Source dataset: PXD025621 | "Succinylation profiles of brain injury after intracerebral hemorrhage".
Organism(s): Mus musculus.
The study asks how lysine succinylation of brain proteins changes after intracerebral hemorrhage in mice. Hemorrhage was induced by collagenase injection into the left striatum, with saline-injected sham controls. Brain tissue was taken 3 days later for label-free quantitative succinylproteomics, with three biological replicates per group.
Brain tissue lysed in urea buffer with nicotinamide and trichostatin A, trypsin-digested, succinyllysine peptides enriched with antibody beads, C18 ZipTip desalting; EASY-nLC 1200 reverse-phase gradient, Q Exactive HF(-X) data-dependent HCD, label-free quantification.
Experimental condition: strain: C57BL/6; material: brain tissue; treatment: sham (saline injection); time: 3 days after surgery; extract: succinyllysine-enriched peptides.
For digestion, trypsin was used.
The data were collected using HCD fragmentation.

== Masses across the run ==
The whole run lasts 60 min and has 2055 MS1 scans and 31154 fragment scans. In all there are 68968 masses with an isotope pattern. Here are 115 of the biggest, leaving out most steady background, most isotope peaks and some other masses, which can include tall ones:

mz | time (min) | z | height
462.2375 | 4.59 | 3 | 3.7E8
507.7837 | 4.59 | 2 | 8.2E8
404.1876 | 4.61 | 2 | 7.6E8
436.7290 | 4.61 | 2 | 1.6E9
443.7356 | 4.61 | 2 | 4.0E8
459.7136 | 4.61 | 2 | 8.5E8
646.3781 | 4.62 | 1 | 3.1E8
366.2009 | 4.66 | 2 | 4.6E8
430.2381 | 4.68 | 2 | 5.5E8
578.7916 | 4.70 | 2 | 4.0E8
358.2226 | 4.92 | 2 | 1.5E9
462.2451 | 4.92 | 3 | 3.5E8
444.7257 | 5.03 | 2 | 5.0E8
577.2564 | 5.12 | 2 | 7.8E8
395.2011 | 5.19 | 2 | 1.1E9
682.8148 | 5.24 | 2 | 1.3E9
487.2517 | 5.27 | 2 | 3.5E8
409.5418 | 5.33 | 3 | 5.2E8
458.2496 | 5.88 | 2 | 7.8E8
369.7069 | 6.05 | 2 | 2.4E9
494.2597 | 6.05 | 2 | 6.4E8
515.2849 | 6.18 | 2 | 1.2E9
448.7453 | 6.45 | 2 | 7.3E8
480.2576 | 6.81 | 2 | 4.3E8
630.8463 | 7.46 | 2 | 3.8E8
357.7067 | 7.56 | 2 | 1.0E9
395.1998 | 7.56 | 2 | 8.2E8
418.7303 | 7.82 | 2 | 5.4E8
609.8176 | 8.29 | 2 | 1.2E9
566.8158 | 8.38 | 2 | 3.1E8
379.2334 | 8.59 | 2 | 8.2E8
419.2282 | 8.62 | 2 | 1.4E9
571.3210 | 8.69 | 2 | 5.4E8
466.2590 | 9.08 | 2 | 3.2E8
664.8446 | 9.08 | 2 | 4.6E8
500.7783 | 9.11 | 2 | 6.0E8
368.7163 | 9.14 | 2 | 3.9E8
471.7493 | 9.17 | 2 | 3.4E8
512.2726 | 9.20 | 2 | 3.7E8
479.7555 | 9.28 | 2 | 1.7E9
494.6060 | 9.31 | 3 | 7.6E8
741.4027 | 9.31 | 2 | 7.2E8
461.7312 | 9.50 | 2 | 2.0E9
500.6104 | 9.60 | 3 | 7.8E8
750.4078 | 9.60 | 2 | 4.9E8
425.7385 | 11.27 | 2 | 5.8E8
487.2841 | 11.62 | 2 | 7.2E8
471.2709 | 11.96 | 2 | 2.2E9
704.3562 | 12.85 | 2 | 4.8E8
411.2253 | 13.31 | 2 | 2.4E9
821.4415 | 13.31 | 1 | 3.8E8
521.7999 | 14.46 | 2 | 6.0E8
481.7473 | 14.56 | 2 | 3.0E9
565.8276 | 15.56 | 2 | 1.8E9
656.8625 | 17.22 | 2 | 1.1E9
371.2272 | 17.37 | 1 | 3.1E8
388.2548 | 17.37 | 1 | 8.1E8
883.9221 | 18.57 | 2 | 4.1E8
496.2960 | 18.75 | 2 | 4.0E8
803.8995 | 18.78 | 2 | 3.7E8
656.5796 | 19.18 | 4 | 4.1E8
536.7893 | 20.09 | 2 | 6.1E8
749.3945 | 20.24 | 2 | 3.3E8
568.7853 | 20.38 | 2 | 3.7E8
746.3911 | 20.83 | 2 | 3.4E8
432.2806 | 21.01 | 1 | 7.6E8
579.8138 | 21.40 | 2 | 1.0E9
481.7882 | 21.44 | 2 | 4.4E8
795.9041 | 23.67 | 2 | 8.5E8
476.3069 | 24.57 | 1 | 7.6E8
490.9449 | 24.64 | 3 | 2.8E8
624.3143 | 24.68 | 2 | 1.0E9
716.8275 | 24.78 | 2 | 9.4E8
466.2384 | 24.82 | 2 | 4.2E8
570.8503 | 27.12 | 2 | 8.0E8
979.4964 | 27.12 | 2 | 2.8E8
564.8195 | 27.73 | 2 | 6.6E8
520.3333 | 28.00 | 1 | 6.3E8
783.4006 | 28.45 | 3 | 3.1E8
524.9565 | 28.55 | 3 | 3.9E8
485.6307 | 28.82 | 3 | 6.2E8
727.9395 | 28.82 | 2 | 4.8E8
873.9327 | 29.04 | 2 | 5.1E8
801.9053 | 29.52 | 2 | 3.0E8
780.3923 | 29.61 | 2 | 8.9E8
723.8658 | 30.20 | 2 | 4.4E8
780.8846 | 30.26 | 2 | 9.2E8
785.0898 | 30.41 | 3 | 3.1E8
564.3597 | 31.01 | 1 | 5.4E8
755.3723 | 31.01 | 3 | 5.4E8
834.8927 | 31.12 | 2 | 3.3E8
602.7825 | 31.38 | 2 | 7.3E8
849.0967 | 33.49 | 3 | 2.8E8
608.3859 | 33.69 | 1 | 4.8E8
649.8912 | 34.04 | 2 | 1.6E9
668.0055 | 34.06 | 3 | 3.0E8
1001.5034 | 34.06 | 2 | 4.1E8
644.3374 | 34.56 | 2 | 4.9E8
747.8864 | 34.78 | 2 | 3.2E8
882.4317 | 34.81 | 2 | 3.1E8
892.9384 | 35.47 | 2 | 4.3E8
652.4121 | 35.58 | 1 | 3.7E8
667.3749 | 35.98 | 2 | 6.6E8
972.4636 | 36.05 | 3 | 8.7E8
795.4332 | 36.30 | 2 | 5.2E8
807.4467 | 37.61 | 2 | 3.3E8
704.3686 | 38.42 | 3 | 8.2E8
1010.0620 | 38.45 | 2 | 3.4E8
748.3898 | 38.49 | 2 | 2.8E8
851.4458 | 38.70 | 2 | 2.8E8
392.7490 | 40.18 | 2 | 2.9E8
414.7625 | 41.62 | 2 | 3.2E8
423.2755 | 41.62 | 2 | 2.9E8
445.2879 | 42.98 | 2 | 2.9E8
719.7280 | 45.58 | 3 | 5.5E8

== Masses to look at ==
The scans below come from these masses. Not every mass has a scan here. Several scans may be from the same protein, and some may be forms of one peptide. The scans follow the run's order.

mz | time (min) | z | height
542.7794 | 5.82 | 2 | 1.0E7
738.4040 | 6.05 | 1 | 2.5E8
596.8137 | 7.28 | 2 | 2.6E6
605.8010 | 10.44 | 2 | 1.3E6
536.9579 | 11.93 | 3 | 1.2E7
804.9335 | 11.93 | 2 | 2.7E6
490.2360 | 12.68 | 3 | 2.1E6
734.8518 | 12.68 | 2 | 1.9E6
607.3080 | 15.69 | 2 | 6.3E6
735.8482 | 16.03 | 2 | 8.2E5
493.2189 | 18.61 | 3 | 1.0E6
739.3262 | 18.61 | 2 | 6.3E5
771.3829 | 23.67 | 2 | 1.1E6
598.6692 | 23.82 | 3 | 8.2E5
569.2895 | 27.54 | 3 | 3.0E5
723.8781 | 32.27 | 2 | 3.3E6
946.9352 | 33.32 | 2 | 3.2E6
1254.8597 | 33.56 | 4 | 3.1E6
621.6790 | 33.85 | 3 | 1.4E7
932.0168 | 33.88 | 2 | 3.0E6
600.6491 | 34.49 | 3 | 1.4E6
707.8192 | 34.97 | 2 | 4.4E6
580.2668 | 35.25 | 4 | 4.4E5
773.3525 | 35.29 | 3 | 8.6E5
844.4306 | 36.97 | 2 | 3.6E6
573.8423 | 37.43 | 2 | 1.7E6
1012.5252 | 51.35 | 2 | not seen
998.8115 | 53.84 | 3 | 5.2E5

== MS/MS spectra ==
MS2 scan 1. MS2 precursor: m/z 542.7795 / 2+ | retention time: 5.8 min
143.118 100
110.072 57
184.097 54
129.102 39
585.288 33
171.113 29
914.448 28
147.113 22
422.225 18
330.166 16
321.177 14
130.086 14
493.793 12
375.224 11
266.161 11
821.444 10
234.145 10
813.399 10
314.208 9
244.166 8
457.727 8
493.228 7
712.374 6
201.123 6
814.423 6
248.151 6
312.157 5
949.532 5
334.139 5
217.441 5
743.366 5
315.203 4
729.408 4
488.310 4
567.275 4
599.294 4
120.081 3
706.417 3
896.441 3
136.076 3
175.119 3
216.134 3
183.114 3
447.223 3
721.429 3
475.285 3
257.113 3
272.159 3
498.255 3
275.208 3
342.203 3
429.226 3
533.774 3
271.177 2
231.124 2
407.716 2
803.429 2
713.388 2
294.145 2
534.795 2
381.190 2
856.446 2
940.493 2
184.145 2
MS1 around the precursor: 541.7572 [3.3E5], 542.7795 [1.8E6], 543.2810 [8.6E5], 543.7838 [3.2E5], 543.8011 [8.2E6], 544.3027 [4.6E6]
What it could be:
1) AVTK[+100.0160]YTSSK - 0.99
Source protein: Histone H2B type 1-C/E/G (H2bc4, Q6ZWY9) (or a close relative)
Labelled peaks:
143.118: a2
129.102: y1-H2O
585.288: y5
171.113: b2
914.448: y7
147.113: y1
422.225: y4
330.166: int. TK[+100.0160]
321.177: y3
130.086: y1-NH3
234.145: y2
813.399: y6
244.166: a3
457.727: y7^2
493.228: int. TK[+100.0160]Y
201.123: int. VT
312.157: int. TK[+100.0160]-H2O
567.275: y5-H2O
896.441: y7-H2O
136.076: imm Y
216.134: y2-H2O
183.114: int. VT-H2O
272.159: b3
498.255: y8-H2O^2
533.774: prec-H2O^2

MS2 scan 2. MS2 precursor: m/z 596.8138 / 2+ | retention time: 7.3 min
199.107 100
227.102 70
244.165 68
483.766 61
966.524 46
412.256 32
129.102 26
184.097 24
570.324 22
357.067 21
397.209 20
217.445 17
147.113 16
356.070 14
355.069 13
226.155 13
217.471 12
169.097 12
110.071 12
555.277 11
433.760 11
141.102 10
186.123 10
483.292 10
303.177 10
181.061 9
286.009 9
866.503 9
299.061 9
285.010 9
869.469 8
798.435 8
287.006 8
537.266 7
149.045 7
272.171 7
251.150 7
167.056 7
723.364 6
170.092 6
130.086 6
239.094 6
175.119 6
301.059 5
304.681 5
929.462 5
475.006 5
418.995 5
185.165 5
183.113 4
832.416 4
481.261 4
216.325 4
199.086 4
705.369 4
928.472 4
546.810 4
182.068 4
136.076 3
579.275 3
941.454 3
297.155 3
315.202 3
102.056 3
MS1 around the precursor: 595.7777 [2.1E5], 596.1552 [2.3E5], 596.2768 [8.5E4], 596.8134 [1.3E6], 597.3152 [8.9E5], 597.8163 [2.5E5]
What it could be:
1) PEPAK[+100.0160]SAPAPK - 0.99
Source protein: Histone H2B type 1-C/E/G (H2bc4, Q6ZWY9) (or a close relative)
Labelled peaks:
199.107: a2
227.102: b2
244.165: y2
483.766: y9^2
966.524: y9
412.256: y4
129.102: y1-H2O
570.324: y6
397.209: int. PAK[+100.0160]
147.113: y1
226.155: y2-H2O
169.097: int. PA
555.277: int. PAK[+100.0160]SA
141.102: int. PA-CO
483.292: y5
869.469: y8
798.435: y7
130.086: y1-NH3
315.202: y3
102.056: imm E

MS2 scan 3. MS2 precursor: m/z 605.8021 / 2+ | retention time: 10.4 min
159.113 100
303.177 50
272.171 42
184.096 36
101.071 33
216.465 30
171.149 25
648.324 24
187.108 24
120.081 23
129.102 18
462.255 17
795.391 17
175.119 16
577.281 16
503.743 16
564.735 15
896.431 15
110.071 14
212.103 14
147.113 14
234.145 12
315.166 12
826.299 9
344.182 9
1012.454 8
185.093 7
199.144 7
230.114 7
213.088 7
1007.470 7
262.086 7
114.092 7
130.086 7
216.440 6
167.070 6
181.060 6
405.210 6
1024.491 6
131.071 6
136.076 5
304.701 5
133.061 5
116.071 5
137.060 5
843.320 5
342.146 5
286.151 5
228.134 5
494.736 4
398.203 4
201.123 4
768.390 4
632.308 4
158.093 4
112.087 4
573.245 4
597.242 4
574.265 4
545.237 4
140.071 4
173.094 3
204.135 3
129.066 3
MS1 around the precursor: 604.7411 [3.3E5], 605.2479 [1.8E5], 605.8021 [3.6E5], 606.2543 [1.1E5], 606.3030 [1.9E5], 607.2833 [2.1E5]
What it could be:
1) SVQTFADK[+100.0160]SK - 0.99
Source protein: Isoform 2 of F-actin-capping protein subunit beta (Capzb, P47757-2) (or a close relative)
Labelled peaks:
159.113: a2
101.071: imm Q
648.324: y5
187.108: b2
120.081: imm F
129.102: y1-H2O
462.255: y3
795.391: y6
577.281: y4
503.743: y8-H2O^2
896.431: y7
147.113: y1
234.145: y2
315.166: b3
1007.470: y8-NH3
130.086: y1-NH3
1024.491: y8
398.203: y6^2

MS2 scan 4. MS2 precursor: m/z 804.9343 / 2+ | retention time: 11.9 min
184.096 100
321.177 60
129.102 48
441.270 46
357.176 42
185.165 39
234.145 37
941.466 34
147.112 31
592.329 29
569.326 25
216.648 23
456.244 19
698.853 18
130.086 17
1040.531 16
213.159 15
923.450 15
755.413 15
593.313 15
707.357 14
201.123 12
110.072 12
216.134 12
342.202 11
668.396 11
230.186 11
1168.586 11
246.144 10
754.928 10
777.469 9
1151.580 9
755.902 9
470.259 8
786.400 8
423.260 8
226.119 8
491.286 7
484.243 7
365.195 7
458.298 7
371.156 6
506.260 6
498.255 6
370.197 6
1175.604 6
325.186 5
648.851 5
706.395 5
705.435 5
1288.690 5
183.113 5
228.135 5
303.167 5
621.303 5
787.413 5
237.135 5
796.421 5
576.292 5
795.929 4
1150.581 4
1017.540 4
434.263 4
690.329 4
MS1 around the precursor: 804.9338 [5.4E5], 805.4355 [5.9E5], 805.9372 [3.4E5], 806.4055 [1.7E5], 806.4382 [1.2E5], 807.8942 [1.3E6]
What it could be:
1) VLK[+100.0160]QVHPDTGISSK - 0.99
Source protein: Histone H2B type 1-C/E/G (H2bc4, Q6ZWY9) (or a close relative)
Labelled peaks:
321.177: y3
129.102: y1-H2O
441.270: b3
357.176: int. K[+100.0160]Q
185.165: a2
234.145: y2
941.466: y9
147.112: y1
592.329: y6
569.326: b4
456.244: int. K[+100.0160]QV
698.853: y12^2
130.086: y1-NH3
1040.531: y10
213.159: b2
923.450: y9-H2O
707.357: y7
201.123: int. IS
110.072: imm H
216.134: y2-H2O
342.202: int. LK[+100.0160]
668.396: b5
1168.586: y11
1151.580: y11-NH3
470.259: int. LK[+100.0160]Q
786.400: y8-H2O
423.260: b3-H2O
491.286: y5
484.243: int. PDTGI
365.195: int. QVH
371.156: int. PDTG
1175.604: b10
1288.690: b11
183.113: int. IS-H2O
228.135: int. QV
303.167: y3-H2O
237.135: int. VH
796.421: prec-NH3^2
576.292: y11-NH3^2
795.929: prec-H2O^2
1150.581: y11-H2O
1017.540: b8
434.263: y4
690.329: y7-NH3

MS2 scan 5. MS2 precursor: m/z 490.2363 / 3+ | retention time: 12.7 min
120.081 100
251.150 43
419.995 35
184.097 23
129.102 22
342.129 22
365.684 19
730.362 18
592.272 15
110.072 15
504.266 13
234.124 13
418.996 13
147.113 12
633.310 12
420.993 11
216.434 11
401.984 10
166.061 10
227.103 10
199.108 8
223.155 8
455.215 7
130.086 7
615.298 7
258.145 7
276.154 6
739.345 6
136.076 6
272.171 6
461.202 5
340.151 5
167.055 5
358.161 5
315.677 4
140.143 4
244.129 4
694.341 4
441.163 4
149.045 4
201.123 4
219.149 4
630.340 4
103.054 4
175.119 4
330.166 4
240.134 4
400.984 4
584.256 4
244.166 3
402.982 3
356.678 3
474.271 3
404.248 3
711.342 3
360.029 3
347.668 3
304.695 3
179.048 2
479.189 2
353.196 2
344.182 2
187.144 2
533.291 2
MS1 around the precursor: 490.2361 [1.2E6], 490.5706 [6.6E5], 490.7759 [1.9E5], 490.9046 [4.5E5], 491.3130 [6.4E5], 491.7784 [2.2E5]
What it could be:
1) LHPEDFPEK[+100.0160]EK - 0.99
Source protein: NADH dehydrogenase [ubiquinone] 1 subunit C2 (Ndufc2, Q9CQ54)
Labelled peaks:
120.081: imm F
251.150: b2
129.102: y1-H2O
342.129: int. PED
365.684: y5^2
730.362: y5
592.272: b5
110.072: imm H
504.266: y3
147.113: y1
633.310: y4
227.103: int. PE
199.108: int. PE-CO
223.155: a2
455.215: int. PEK[+100.0160]
130.086: y1-NH3
615.298: y4-H2O
258.145: y2-H2O
276.154: y2
739.345: b6
340.151: int. EK[+100.0160]-H2O
358.161: int. EK[+100.0160]
330.166: int. EK[+100.0160]-CO
584.256: int. PEK[+100.0160]E
356.678: y5-H2O^2
711.342: a6
479.189: int. HPED

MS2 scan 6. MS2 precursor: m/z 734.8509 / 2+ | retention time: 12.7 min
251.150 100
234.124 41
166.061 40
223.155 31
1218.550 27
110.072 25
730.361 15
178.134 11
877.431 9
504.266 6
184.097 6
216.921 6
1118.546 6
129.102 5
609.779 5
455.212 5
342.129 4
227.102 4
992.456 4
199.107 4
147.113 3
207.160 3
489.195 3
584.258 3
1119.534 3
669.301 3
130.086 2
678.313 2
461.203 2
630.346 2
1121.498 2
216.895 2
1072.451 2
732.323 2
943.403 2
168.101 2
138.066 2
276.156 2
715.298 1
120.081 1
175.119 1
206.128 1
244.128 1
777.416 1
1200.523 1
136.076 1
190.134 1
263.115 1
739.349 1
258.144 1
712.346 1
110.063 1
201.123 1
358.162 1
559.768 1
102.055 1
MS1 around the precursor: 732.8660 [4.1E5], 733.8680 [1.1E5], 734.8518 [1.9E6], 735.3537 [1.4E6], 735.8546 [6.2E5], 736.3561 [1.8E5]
The same neutral mass as scan 5, in a different charge state and at about the same time. Recurring here: scan 5's b2, y1, y2, y3 and y5.
What it could be:
1) LHPEDFPEK[+100.0160]EK - 0.99
Source protein: NADH dehydrogenase [ubiquinone] 1 subunit C2 (Ndufc2, Q9CQ54)
Labelled peaks:
251.150: b2
223.155: a2
1218.550: y9
110.072: imm H
730.361: y5
877.431: y6
504.266: y3
129.102: y1-H2O
609.779: y9^2
455.212: int. PEK[+100.0160]
342.129: int. PED
227.102: int. PE
992.456: y7
199.107: int. PE-CO
147.113: y1
489.195: int. PEDF
584.258: int. PEK[+100.0160]E
669.301: y10-H2O^2
130.086: y1-NH3
678.313: y10^2
1121.498: y8
276.156: y2
715.298: int. PEDFPE
120.081: imm F
258.144: y2-H2O
712.346: y5-H2O
358.162: int. EK[+100.0160]
102.055: imm E

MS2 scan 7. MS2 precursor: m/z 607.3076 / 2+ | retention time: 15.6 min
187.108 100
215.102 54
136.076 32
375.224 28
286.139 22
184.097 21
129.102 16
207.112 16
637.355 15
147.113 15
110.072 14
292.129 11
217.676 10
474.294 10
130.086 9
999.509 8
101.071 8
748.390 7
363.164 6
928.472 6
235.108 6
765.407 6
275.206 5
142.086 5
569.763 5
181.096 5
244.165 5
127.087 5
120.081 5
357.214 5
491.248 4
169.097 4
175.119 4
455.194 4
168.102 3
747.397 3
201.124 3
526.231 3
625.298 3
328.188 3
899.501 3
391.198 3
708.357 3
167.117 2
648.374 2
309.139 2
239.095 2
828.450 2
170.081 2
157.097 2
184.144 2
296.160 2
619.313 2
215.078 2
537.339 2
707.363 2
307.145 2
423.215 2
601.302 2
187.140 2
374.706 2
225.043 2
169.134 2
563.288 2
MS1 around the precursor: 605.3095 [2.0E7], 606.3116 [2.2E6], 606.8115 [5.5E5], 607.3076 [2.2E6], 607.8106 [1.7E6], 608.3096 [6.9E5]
What it could be:
1) DVAYQYVK[+100.0160]K - 0.99
Source protein: Single-stranded DNA-binding protein, mitochondrial (Ssbp1, Q9CYR0)
Labelled peaks:
187.108: a2
215.102: b2
136.076: imm Y
375.224: y2
286.139: b3
129.102: y1-H2O
207.112: int. AY-CO
637.355: y4
147.113: y1
292.129: int. YQ
474.294: y3
130.086: y1-NH3
999.509: y7
101.071: imm Q
748.390: y5-NH3
363.164: int. AYQ
928.472: y6
235.108: int. AY
765.407: y5
357.214: y2-H2O
491.248: int. YVK[+100.0160]
455.194: int. YQY
526.231: int. AYQY
328.188: int. VK[+100.0160]
391.198: int. QYV

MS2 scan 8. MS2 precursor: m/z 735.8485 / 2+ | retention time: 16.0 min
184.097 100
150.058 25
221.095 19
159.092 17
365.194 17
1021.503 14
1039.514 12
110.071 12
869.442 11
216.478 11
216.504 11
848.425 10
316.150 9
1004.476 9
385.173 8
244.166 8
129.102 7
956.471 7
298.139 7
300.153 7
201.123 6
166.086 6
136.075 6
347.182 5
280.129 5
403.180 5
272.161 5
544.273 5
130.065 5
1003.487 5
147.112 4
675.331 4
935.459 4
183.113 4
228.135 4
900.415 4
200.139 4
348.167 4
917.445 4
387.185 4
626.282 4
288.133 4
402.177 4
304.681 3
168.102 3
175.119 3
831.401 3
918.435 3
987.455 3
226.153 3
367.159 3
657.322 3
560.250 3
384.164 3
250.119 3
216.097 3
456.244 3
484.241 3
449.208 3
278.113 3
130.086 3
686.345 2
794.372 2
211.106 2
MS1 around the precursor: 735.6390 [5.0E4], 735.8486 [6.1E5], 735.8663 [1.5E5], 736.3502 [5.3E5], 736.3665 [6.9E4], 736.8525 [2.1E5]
What it could be:
1) QVHPDTGISSK[+100.0160]AM - 0.90
Source protein: Histone H2B type 1-C/E/G (H2bc4, Q6ZWY9) (or a close relative)
Labelled peaks:
150.058: y1
221.095: y2
365.194: b3
110.071: imm H
848.425: b8
1004.476: b10-H2O
385.173: int. SSK[+100.0160]-H2O
347.182: b3-H2O
403.180: int. SSK[+100.0160]
272.161: int. TGI
935.459: b9
228.135: b2
200.139: a2
348.167: b3-NH3
917.445: b9-H2O
387.185: int. SK[+100.0160]A
831.401: b8-NH3
918.435: b9-NH3
560.250: b5-NH3
484.241: int. PDTGI
449.208: y3
211.106: b2-NH3

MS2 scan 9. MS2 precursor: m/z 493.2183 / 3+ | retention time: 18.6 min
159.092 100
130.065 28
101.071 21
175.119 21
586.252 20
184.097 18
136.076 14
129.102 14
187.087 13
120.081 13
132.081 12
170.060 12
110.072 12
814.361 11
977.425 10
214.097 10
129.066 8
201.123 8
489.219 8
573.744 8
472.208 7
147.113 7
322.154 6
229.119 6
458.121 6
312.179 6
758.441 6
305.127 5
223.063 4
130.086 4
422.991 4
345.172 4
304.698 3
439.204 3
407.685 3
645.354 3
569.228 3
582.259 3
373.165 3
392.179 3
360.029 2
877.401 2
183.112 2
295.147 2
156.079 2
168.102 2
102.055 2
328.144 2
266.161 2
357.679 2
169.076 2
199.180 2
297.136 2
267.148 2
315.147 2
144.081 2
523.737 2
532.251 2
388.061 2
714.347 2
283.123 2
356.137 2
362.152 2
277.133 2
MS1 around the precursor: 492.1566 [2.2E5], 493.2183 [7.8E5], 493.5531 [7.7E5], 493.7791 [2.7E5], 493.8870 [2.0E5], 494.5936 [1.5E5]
What it could be:
1) GAWWYK[+100.0160]NC[+57.0215]HR - 0.99
Source protein: Tenascin-R (Tnr, Q8BYI9)
Labelled peaks:
159.092: imm W
101.071: a2
175.119: y1
586.252: y4
136.076: imm Y
110.072: imm H
814.361: y5
977.425: y6
129.066: b2
489.219: y6^2
573.744: y7-NH3^2
472.208: y3
312.179: y2
345.172: int. WW-CO
407.685: y5^2
569.228: y4-NH3
582.259: y7^2
373.165: int. WW
295.147: y2-NH3
297.136: b3-H2O
315.147: b3

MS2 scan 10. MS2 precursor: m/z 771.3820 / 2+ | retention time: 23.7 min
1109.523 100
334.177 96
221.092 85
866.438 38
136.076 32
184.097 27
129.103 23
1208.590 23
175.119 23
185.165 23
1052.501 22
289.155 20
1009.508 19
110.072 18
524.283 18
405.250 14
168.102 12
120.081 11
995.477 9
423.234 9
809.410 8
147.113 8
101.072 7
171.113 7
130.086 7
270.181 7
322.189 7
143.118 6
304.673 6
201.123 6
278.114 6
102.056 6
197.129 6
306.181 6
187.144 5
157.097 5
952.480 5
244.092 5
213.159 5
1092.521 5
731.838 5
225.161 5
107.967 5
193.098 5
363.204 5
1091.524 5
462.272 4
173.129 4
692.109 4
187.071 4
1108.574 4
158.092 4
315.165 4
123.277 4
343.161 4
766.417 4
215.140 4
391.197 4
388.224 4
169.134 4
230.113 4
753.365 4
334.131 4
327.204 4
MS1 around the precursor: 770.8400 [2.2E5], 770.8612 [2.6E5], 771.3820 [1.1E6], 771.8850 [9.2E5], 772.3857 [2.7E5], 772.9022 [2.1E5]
What it could be:
1) YGLVGGEGGK[+100.0160]TTFR - 0.99
Source protein: Tenascin-R (Tnr, Q8BYI9)
Labelled peaks:
1109.523: y10
334.177: b3
221.092: b2
866.438: y7
136.076: imm Y
129.103: int. VG-CO
1208.590: y11
175.119: y1
185.165: int. LV-CO
1052.501: y9
524.283: y4
120.081: imm F
995.477: y8
423.234: y3
809.410: y6
171.113: int. GL
270.181: int. GLV
322.189: y2
143.118: int. GL-CO
102.056: imm E
306.181: a3
157.097: int. VG
244.092: int. GGE
213.159: int. LV
193.098: a2
187.071: int. GE
158.092: y1-NH3
343.161: int. GGK[+100.0160]
327.204: int. GLVG

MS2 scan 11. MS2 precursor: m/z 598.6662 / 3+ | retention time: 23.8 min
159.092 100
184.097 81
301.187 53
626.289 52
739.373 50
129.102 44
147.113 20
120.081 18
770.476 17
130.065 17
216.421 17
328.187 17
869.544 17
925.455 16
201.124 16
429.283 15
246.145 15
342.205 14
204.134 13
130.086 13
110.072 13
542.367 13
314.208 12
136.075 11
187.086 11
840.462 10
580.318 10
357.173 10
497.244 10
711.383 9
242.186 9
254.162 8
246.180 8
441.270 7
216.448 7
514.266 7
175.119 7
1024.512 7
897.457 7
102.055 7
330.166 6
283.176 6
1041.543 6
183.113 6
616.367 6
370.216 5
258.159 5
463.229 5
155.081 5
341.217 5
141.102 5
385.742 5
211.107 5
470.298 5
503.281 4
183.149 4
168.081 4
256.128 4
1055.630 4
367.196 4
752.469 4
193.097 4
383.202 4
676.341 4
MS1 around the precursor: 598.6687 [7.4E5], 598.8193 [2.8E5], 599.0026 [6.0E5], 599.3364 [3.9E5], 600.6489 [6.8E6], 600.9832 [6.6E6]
What it could be:
1) RPENELWVK[+100.0160]LKPGK - 0.99
Source protein: Trimethyllysine dioxygenase, mitochondrial (Tmlhe, Q91ZE0)
Labelled peaks:
159.092: imm W
301.187: y3
626.289: b5
739.373: b6
129.102: y1-H2O
147.113: y1
770.476: y6
328.187: int. VK[+100.0160]
869.544: y7
925.455: b7
429.283: y4
342.205: int. K[+100.0160]L
204.134: y2
130.086: y1-NH3
542.367: y5
314.208: int. K[+100.0160]L-CO
497.244: b4
242.186: int. LK
254.162: b2
441.270: int. VK[+100.0160]L
514.266: int. WVK[+100.0160]
1024.512: b8
897.457: a7
102.055: imm E
283.176: y3-H2O
463.229: b7^2
155.081: int. PG
385.742: y6^2
470.298: int. K[+100.0160]LK
1055.630: y8
383.202: b3

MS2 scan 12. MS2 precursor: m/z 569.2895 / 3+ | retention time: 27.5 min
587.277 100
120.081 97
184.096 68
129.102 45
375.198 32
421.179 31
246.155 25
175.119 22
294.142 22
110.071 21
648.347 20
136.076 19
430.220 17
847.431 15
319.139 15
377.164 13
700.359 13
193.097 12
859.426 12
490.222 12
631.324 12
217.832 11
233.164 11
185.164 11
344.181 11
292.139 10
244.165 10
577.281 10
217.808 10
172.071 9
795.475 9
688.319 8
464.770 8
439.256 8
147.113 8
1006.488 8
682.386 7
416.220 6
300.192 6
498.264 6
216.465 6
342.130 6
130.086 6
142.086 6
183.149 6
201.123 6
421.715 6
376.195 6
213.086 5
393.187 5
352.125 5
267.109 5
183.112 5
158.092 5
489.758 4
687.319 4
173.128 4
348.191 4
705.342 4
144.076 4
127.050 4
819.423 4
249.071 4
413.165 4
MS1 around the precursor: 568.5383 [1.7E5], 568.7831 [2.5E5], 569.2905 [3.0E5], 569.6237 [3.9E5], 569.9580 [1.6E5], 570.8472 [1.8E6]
What it could be:
1) PGHEPLK[+100.0160]FLPDEAR - 0.90
Source protein: NADH dehydrogenase [ubiquinone] 1 subunit C2 (Ndufc2, Q9CQ54)
Labelled peaks:
587.277: y5
120.081: imm F
375.198: y3
421.179: b4
246.155: y2
175.119: y1
294.142: y5^2
110.071: imm H
430.220: b7^2
847.431: y7
700.359: y6
859.426: b7
490.222: y4
631.324: b6
292.139: b3
439.256: int. PLK[+100.0160]
1006.488: b8
342.130: int. PDE
213.086: int. PD
393.187: a4
267.109: int. HE
158.092: y1-NH3
413.165: int. PDEA

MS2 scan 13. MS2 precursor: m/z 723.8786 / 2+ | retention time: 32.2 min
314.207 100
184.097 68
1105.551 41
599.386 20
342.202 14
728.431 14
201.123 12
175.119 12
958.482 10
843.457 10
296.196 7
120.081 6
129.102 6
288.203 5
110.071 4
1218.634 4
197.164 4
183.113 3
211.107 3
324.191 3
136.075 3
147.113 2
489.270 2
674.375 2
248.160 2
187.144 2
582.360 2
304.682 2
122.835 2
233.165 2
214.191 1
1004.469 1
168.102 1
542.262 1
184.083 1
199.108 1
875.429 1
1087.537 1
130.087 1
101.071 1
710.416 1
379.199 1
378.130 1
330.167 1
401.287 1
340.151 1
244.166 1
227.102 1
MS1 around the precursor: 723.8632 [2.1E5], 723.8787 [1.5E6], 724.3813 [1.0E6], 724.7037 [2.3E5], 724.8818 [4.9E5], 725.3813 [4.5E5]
What it could be:
1) K[+100.0160]IFDDEPTIIR - 0.99
Source protein: UMP-CMP kinase 2, mitochondrial (Cmpk2, Q3U5Q7)
Labelled peaks:
314.207: a2
1105.551: y9
599.386: y5
342.202: b2
728.431: y6
201.123: a1
175.119: y1
958.482: y8
843.457: y7
120.081: imm F
288.203: y2
1218.634: y10
324.191: b2-H2O
489.270: b3
582.360: y5-NH3
199.108: int. PT
1087.537: y9-H2O
710.416: y6-H2O
378.130: int. FDD
401.287: y3
227.102: int. EP

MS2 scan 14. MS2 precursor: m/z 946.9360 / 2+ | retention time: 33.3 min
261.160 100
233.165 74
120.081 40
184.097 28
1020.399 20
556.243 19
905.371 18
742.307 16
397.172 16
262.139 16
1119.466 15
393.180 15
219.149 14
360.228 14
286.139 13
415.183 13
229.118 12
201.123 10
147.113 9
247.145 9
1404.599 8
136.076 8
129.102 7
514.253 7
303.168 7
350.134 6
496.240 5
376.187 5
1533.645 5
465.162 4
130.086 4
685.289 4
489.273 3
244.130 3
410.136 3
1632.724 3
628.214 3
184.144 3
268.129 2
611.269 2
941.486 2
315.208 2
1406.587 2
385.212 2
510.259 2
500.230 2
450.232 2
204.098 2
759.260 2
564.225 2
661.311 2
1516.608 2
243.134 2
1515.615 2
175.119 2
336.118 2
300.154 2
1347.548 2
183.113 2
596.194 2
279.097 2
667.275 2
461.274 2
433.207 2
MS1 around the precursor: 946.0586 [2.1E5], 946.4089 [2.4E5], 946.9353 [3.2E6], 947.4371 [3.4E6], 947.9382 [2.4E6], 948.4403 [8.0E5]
What it could be:
1) IFVEGK[+100.0160]VDYGEYMDK - 0.99
Source protein: Single-stranded DNA-binding protein, mitochondrial (Ssbp1, Q9CYR0)
Labelled peaks:
261.160: b2
233.165: a2
120.081: imm F
1020.399: y8
556.243: y4
905.371: y7
742.307: y6
397.172: int. EGK[+100.0160]-H2O
262.139: y2
1119.466: y9
393.180: y3
219.149: int. FV-CO
360.228: b3
286.139: int. GK[+100.0160]
415.183: int. EGK[+100.0160]
229.118: int. VE
201.123: int. VE-CO
147.113: y1
247.145: int. FV
1404.599: y11
136.076: imm Y
129.102: y1-H2O
514.253: int. VEGK[+100.0160]
350.134: int. YGE
376.187: int. FVE
1533.645: y12
465.162: int. DYGE
130.086: y1-NH3
685.289: y5
489.273: b4
244.130: y2-H2O
410.136: int. YMD
1516.608: y12-NH3
336.118: int. DYG
279.097: int. DY
667.275: y5-H2O
461.274: a4
433.207: int. FVEG

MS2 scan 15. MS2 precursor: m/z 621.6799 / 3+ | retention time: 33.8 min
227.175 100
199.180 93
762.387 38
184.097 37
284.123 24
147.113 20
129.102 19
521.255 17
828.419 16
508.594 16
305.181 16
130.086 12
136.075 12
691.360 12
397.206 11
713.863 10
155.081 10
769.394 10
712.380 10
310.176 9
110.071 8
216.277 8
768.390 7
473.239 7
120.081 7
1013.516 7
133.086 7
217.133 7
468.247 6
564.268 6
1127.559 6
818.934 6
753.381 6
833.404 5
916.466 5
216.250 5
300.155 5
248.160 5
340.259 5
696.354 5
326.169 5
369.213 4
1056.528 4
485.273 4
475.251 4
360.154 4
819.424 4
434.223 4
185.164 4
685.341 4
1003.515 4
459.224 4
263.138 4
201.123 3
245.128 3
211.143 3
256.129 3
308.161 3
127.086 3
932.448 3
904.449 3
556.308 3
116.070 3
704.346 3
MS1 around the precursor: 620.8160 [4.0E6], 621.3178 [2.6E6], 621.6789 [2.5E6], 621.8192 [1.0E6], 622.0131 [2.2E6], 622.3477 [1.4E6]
What it could be:
1) LLLPGELAK[+100.0160]HAVSEGTK - 0.99
Source protein: Histone H2B type 1-C/E/G (H2bc4, Q6ZWY9) (or a close relative)
Labelled peaks:
227.175: b2
199.180: a2
762.387: y14^2
284.123: int. PGE
147.113: y1
129.102: y1-H2O
521.255: y5
828.419: y8
508.594: y14^3
305.181: y3
130.086: y1-NH3
691.360: y7
397.206: int. LPGE
713.863: y13^2
155.081: int. PG
110.071: imm H
468.247: int. PGELA
1127.559: y10
818.934: y15^2
753.381: y14-H2O^2
300.155: int. AK[+100.0160]
248.160: y2
340.259: b3
696.354: int. PGELAK[+100.0160]
1056.528: y9
434.223: y4
211.143: int. LP
127.086: int. PG-CO
116.070: y2-NH3^2

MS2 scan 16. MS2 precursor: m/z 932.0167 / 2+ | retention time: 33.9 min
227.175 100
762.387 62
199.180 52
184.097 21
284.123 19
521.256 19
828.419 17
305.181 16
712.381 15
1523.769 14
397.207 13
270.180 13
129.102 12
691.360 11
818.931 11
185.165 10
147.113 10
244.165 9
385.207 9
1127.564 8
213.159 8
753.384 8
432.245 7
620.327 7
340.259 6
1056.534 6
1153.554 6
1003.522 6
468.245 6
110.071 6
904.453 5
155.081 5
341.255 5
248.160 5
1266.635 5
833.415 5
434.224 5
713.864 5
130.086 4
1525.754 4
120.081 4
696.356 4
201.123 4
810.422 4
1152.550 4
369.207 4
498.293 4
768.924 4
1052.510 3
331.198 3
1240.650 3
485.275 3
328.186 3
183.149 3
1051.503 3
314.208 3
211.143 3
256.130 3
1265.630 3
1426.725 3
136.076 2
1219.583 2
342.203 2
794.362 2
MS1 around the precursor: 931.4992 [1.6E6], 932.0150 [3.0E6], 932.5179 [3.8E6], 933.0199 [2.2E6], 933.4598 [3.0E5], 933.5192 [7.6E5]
Same neutral mass as scan 15, at another charge and at about the same time. Shared peaks include scan 15's y5, y7, y8, y9, y10, y13^2, y14^2 and y15^2.
What it could be:
1) LLLPGELAK[+100.0160]HAVSEGTK - 0.99
Source protein: Histone H2B type 1-C/E/G (H2bc4, Q6ZWY9) (or a close relative)
Labelled peaks:
227.175: b2
762.387: y14^2
199.180: a2
284.123: int. PGE
521.256: y5
828.419: y8
305.181: y3
1523.769: y14
397.207: int. LPGE
129.102: y1-H2O
691.360: y7
818.931: y15^2
147.113: y1
1127.564: y10
753.384: y14-H2O^2
620.327: y6
340.259: b3
1056.534: y9
468.245: int. PGELA
110.071: imm H
155.081: int. PG
248.160: y2
434.224: y4
713.864: y13^2
130.086: y1-NH3
696.356: int. PGELAK[+100.0160]
1240.650: y11
183.149: int. LP-CO
211.143: int. LP
1426.725: y13

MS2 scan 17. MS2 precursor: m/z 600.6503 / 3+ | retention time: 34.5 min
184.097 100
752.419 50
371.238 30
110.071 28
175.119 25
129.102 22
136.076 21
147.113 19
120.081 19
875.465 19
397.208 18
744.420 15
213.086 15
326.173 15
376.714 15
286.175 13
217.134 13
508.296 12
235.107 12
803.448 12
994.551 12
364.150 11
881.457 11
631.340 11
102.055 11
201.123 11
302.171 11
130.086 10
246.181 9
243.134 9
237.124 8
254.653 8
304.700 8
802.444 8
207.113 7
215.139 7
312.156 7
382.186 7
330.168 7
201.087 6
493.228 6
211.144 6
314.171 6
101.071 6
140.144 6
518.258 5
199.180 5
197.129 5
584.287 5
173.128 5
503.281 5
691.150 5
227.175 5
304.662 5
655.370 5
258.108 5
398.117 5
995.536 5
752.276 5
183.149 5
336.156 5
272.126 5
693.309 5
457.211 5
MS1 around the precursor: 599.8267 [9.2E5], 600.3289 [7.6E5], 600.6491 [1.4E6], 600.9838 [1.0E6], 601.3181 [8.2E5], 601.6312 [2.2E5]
What it could be:
1) K[+100.0160]TYAEILEPFHPVR - 0.99
Source protein: NADH dehydrogenase [ubiquinone] 1 subunit C2 (Ndufc2, Q9CQ54)
Labelled peaks:
752.419: y6
371.238: y3
110.071: imm H
175.119: y1
136.076: imm Y
120.081: imm F
376.714: y6^2
508.296: y4
994.551: y8
364.150: int. YAE
881.457: y7
102.055: imm E
201.123: a1
302.171: a2
254.653: y4^2
312.156: b2-H2O
382.186: int. PFH
330.168: b2
493.228: b3
314.171: int. AEI
655.370: y5
336.156: int. TYA
693.309: b5

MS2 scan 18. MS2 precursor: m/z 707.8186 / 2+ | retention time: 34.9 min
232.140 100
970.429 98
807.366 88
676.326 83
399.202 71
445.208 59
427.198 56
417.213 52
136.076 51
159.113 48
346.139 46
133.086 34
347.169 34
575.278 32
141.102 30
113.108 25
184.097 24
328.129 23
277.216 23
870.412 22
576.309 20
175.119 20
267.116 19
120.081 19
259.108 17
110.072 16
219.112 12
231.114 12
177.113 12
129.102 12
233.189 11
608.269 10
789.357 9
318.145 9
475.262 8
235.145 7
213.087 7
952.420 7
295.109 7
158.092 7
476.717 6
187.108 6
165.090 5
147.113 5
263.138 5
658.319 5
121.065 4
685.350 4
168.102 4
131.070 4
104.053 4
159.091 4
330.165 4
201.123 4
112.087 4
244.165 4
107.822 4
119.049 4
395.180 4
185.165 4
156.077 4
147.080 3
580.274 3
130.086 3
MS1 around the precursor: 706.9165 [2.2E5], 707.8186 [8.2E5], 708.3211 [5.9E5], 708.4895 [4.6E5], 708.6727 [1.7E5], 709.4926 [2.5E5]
What it could be: no peptide assigned

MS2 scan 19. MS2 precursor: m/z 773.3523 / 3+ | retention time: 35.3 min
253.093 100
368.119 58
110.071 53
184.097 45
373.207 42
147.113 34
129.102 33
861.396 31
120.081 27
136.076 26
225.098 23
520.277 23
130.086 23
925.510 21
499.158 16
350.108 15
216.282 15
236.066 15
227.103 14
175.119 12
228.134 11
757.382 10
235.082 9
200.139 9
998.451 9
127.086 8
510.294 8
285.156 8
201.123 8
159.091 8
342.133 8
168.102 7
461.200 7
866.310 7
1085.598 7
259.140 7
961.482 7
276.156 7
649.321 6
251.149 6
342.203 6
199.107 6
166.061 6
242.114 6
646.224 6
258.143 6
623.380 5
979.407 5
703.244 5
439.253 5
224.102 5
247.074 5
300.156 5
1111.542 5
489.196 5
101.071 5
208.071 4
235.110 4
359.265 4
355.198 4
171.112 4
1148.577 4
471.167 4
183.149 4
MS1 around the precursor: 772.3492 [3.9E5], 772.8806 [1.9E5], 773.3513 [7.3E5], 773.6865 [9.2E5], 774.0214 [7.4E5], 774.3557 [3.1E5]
What it could be:
1) DHDMFGYIK[+100.0160]LHPEDFPEK - 0.99
Source protein: NADH dehydrogenase [ubiquinone] 1 subunit C2 (Ndufc2, Q9CQ54)
Labelled peaks:
253.093: b2
368.119: b3
110.071: imm H
373.207: y3
147.113: y1
129.102: y1-H2O
861.396: y7
120.081: imm F
136.076: imm Y
225.098: a2
520.277: y4
130.086: y1-NH3
499.158: b4
350.108: b3-H2O
227.103: int. PE
235.082: b2-H2O
998.451: y8
866.310: b7
276.156: y2
251.149: int. LH
342.203: int. IK[+100.0160]
199.107: int. PE-CO
646.224: b5
258.143: y2-H2O
979.407: b8
703.244: b6
247.074: int. DM
1111.542: y9
489.196: int. PEDF
355.198: y3-H2O
471.167: a4

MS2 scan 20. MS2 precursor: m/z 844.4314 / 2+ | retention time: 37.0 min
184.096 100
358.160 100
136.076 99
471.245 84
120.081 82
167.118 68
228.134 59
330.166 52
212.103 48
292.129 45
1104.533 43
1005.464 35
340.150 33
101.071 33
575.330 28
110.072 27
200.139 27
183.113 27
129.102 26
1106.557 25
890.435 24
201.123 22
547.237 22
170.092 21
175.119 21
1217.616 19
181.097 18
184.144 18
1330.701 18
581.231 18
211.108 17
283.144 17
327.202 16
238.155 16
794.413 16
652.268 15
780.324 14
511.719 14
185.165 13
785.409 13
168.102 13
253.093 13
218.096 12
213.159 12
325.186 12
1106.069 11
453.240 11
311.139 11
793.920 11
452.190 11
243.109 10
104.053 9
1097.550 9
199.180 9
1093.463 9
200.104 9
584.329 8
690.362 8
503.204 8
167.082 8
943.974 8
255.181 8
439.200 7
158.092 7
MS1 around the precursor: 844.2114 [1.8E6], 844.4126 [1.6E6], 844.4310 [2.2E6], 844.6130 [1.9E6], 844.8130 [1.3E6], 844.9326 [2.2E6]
What it could be:
1) K[+100.0160]ELIVDAEDTWIR - 0.99
Source protein: Tenascin-R (Tnr, Q8BYI9)
Labelled peaks:
358.160: b2
471.245: b3
330.166: a2
1104.533: y9
1005.464: y8
340.150: b2-H2O
575.330: y4
890.435: y7
201.123: a1
175.119: y1
1217.616: y10
1330.701: y11
584.329: b4
690.362: y5
158.092: y1-NH3

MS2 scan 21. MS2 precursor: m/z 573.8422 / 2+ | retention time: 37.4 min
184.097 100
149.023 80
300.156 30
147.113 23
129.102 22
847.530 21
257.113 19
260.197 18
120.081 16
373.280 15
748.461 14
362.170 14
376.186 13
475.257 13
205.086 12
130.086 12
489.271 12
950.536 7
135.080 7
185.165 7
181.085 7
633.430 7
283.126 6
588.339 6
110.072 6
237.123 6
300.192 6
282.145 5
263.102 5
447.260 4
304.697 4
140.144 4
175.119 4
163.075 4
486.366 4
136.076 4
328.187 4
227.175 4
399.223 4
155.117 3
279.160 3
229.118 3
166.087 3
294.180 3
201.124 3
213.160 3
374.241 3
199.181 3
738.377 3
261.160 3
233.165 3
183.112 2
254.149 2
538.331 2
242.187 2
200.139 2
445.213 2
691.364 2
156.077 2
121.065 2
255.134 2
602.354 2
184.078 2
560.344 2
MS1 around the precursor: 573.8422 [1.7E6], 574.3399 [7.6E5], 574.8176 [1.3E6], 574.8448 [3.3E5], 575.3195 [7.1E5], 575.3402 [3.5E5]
What it could be:
1) AK[+100.0160]VDFILLK - 0.99
Source protein: Tenascin-R (Tnr, Q8BYI9)
Labelled peaks:
300.156: b2
147.113: y1
129.102: y1-H2O
847.530: y7
260.197: y2
120.081: imm F
373.280: y3
748.461: y6
362.170: int. VDF
376.186: int. DFI
475.257: int. VDFI
130.086: y1-NH3
489.271: int. DFIL
633.430: y5
283.126: b2-NH3
282.145: b2-H2O
486.366: y4
399.223: b3
374.241: int. FIL
242.187: y2-H2O

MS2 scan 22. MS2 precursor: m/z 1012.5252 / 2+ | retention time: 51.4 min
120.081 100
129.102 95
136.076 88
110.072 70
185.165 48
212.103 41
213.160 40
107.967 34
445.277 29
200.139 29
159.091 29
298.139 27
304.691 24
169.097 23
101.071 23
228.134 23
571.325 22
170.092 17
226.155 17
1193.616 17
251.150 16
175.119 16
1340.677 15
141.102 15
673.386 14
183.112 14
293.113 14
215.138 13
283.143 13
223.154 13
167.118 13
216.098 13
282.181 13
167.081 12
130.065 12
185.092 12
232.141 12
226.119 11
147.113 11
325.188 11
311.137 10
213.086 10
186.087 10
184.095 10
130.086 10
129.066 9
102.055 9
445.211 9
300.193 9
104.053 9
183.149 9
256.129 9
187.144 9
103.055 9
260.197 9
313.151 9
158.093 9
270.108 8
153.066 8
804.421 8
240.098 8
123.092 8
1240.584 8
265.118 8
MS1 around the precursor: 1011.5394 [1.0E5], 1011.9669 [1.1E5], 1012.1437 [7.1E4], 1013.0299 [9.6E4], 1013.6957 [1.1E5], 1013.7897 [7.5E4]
What it could be:
1) VLSSPAEFFELMK[+100.0160]GQIK - 0.99
Source protein: CDP-diacylglycerol--glycerol-3-phosphate 3-phosphatidyltransferase, mitochondrial (Pgs1, Q8BHF7)
Labelled peaks:
120.081: imm F
129.102: y1-H2O
185.165: a2
213.160: b2
445.277: y4
298.139: int. PAE
101.071: imm Q
1193.616: y9
1340.677: y10
673.386: y5
282.181: b3-H2O
147.113: y1
130.086: y1-NH3
102.055: imm E
445.211: int. PAEF
300.193: b3
104.053: imm M
256.129: int. SPA
260.197: y2
804.421: y6

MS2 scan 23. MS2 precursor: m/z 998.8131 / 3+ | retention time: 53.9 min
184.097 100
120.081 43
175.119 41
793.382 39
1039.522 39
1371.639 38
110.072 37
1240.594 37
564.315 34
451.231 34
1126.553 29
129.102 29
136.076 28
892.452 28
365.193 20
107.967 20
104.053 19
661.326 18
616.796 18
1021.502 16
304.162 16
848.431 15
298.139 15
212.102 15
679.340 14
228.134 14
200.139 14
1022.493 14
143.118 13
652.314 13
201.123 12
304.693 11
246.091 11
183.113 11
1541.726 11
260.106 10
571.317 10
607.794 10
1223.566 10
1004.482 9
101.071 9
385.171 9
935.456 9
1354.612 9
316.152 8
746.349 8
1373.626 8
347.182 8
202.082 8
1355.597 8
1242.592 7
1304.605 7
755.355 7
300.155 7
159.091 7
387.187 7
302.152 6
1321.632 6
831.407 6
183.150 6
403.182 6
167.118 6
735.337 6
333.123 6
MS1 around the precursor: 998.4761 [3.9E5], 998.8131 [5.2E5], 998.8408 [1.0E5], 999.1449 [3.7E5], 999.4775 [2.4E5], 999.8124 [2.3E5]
What it could be:
1) QVHPDTGISSK[+100.0160]AMGIMNSFVNDIFER selected as M+1 - 0.90
Source protein: Histone H2B type 1-C/E/G (H2bc4, Q6ZWY9) (or a close relative)
Labelled peaks:
120.081: imm F
175.119: y1
793.382: y6
1039.522: y8
1371.639: y11
110.072: imm H
1240.594: y10
564.315: y4
451.231: y3
1126.553: y9
892.452: y7
365.193: b3
104.053: imm M
661.326: b12^2
616.796: b11-H2O^2
1021.502: y8-H2O
304.162: y2
848.431: b8
298.139: int. SK[+100.0160]-H2O
679.340: y5
228.134: b2
200.139: a2
1022.493: b10
652.314: b12-H2O^2
201.123: int. IS
246.091: int. MN
183.113: int. IS-H2O
1541.726: y13
260.106: int. AMG
1223.566: y10-NH3
1004.482: b10-H2O
101.071: a1
385.171: int. SSK[+100.0160]-H2O
935.456: b9
1354.612: y11-NH3
316.152: int. SK[+100.0160]
746.349: b14-H2O^2
347.182: b3-H2O
202.082: int. NS
1304.605: b12-NH3
755.355: b14^2
300.155: int. K[+100.0160]A
387.187: int. SK[+100.0160]A
302.152: int. MGI
1321.632: b12
831.407: b8-NH3
403.182: int. SSK[+100.0160]
735.337: b7
333.123: int. MNS

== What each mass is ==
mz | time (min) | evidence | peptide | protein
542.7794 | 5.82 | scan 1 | AVTK[+100.0160]YTSSK | H2bc4 (or a close relative)
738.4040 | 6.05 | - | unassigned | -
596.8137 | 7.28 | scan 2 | PEPAK[+100.0160]SAPAPK | H2bc4 (or a close relative)
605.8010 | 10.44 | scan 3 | SVQTFADK[+100.0160]SK | Capzb (or a close relative)
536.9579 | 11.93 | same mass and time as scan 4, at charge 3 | VLK[+100.0160]QVHPDTGISSK | H2bc4 (or a close relative)
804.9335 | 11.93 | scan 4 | VLK[+100.0160]QVHPDTGISSK | H2bc4 (or a close relative)
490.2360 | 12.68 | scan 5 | LHPEDFPEK[+100.0160]EK | Ndufc2
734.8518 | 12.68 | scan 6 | LHPEDFPEK[+100.0160]EK | Ndufc2
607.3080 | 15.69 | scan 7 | DVAYQYVK[+100.0160]K | Ssbp1
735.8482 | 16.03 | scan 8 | QVHPDTGISSK[+100.0160]AM | H2bc4 (or a close relative)
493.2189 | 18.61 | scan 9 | GAWWYK[+100.0160]NC[+57.0215]HR | Tnr
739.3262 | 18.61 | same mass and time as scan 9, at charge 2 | GAWWYK[+100.0160]NC[+57.0215]HR | Tnr
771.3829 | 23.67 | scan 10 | YGLVGGEGGK[+100.0160]TTFR | Tnr
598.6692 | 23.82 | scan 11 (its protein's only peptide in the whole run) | RPENELWVK[+100.0160]LKPGK | Tmlhe (rests on one peptide)
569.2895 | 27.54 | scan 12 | PGHEPLK[+100.0160]FLPDEAR | Ndufc2
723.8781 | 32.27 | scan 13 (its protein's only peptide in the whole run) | K[+100.0160]IFDDEPTIIR | Cmpk2 (rests on one peptide)
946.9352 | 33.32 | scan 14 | IFVEGK[+100.0160]VDYGEYMDK | Ssbp1
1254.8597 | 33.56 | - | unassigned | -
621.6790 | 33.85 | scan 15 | LLLPGELAK[+100.0160]HAVSEGTK | H2bc4 (or a close relative)
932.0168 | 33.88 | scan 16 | LLLPGELAK[+100.0160]HAVSEGTK | H2bc4 (or a close relative)
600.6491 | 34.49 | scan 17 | K[+100.0160]TYAEILEPFHPVR | Ndufc2
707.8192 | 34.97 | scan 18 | unassigned | -
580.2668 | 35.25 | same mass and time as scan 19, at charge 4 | DHDMFGYIK[+100.0160]LHPEDFPEK | Ndufc2
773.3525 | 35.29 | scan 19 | DHDMFGYIK[+100.0160]LHPEDFPEK | Ndufc2
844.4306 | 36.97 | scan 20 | K[+100.0160]ELIVDAEDTWIR | Tnr
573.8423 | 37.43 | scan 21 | AK[+100.0160]VDFILLK | Tnr
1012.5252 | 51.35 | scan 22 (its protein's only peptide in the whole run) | VLSSPAEFFELMK[+100.0160]GQIK | Pgs1 (rests on one peptide)
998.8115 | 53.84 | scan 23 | QVHPDTGISSK[+100.0160]AMGIMNSFVNDIFER selected as M+1 | H2bc4 (or a close relative)

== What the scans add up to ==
- Scans 1, 2, 4, 8, 15, 16 and 23: 6 peptides of Histone H2B type 1-C/E/G (H2bc4, Q6ZWY9). These scans cover residues 2-12, 45-73 and 101-126 of its 126 residues. Each could also come from a close relative.
- Scans 5, 6, 12, 17 and 19: 4 peptides of NADH dehydrogenase [ubiquinone] 1 subunit C2 (Ndufc2, Q9CQ54). These scans cover residues 6-19 and 87-120 of its 120 residues.
- Scans 7 and 14: 2 peptides of Single-stranded DNA-binding protein, mitochondrial (Ssbp1, Q9CYR0). These scans cover residues 96-104 and 108-122 of its 152 residues.
- Scans 9, 10, 20 and 21: 4 peptides of Tenascin-R (Tnr, Q8BYI9). These scans cover residues 529-551, 1083-1095 and 1296-1305 of its 1358 residues.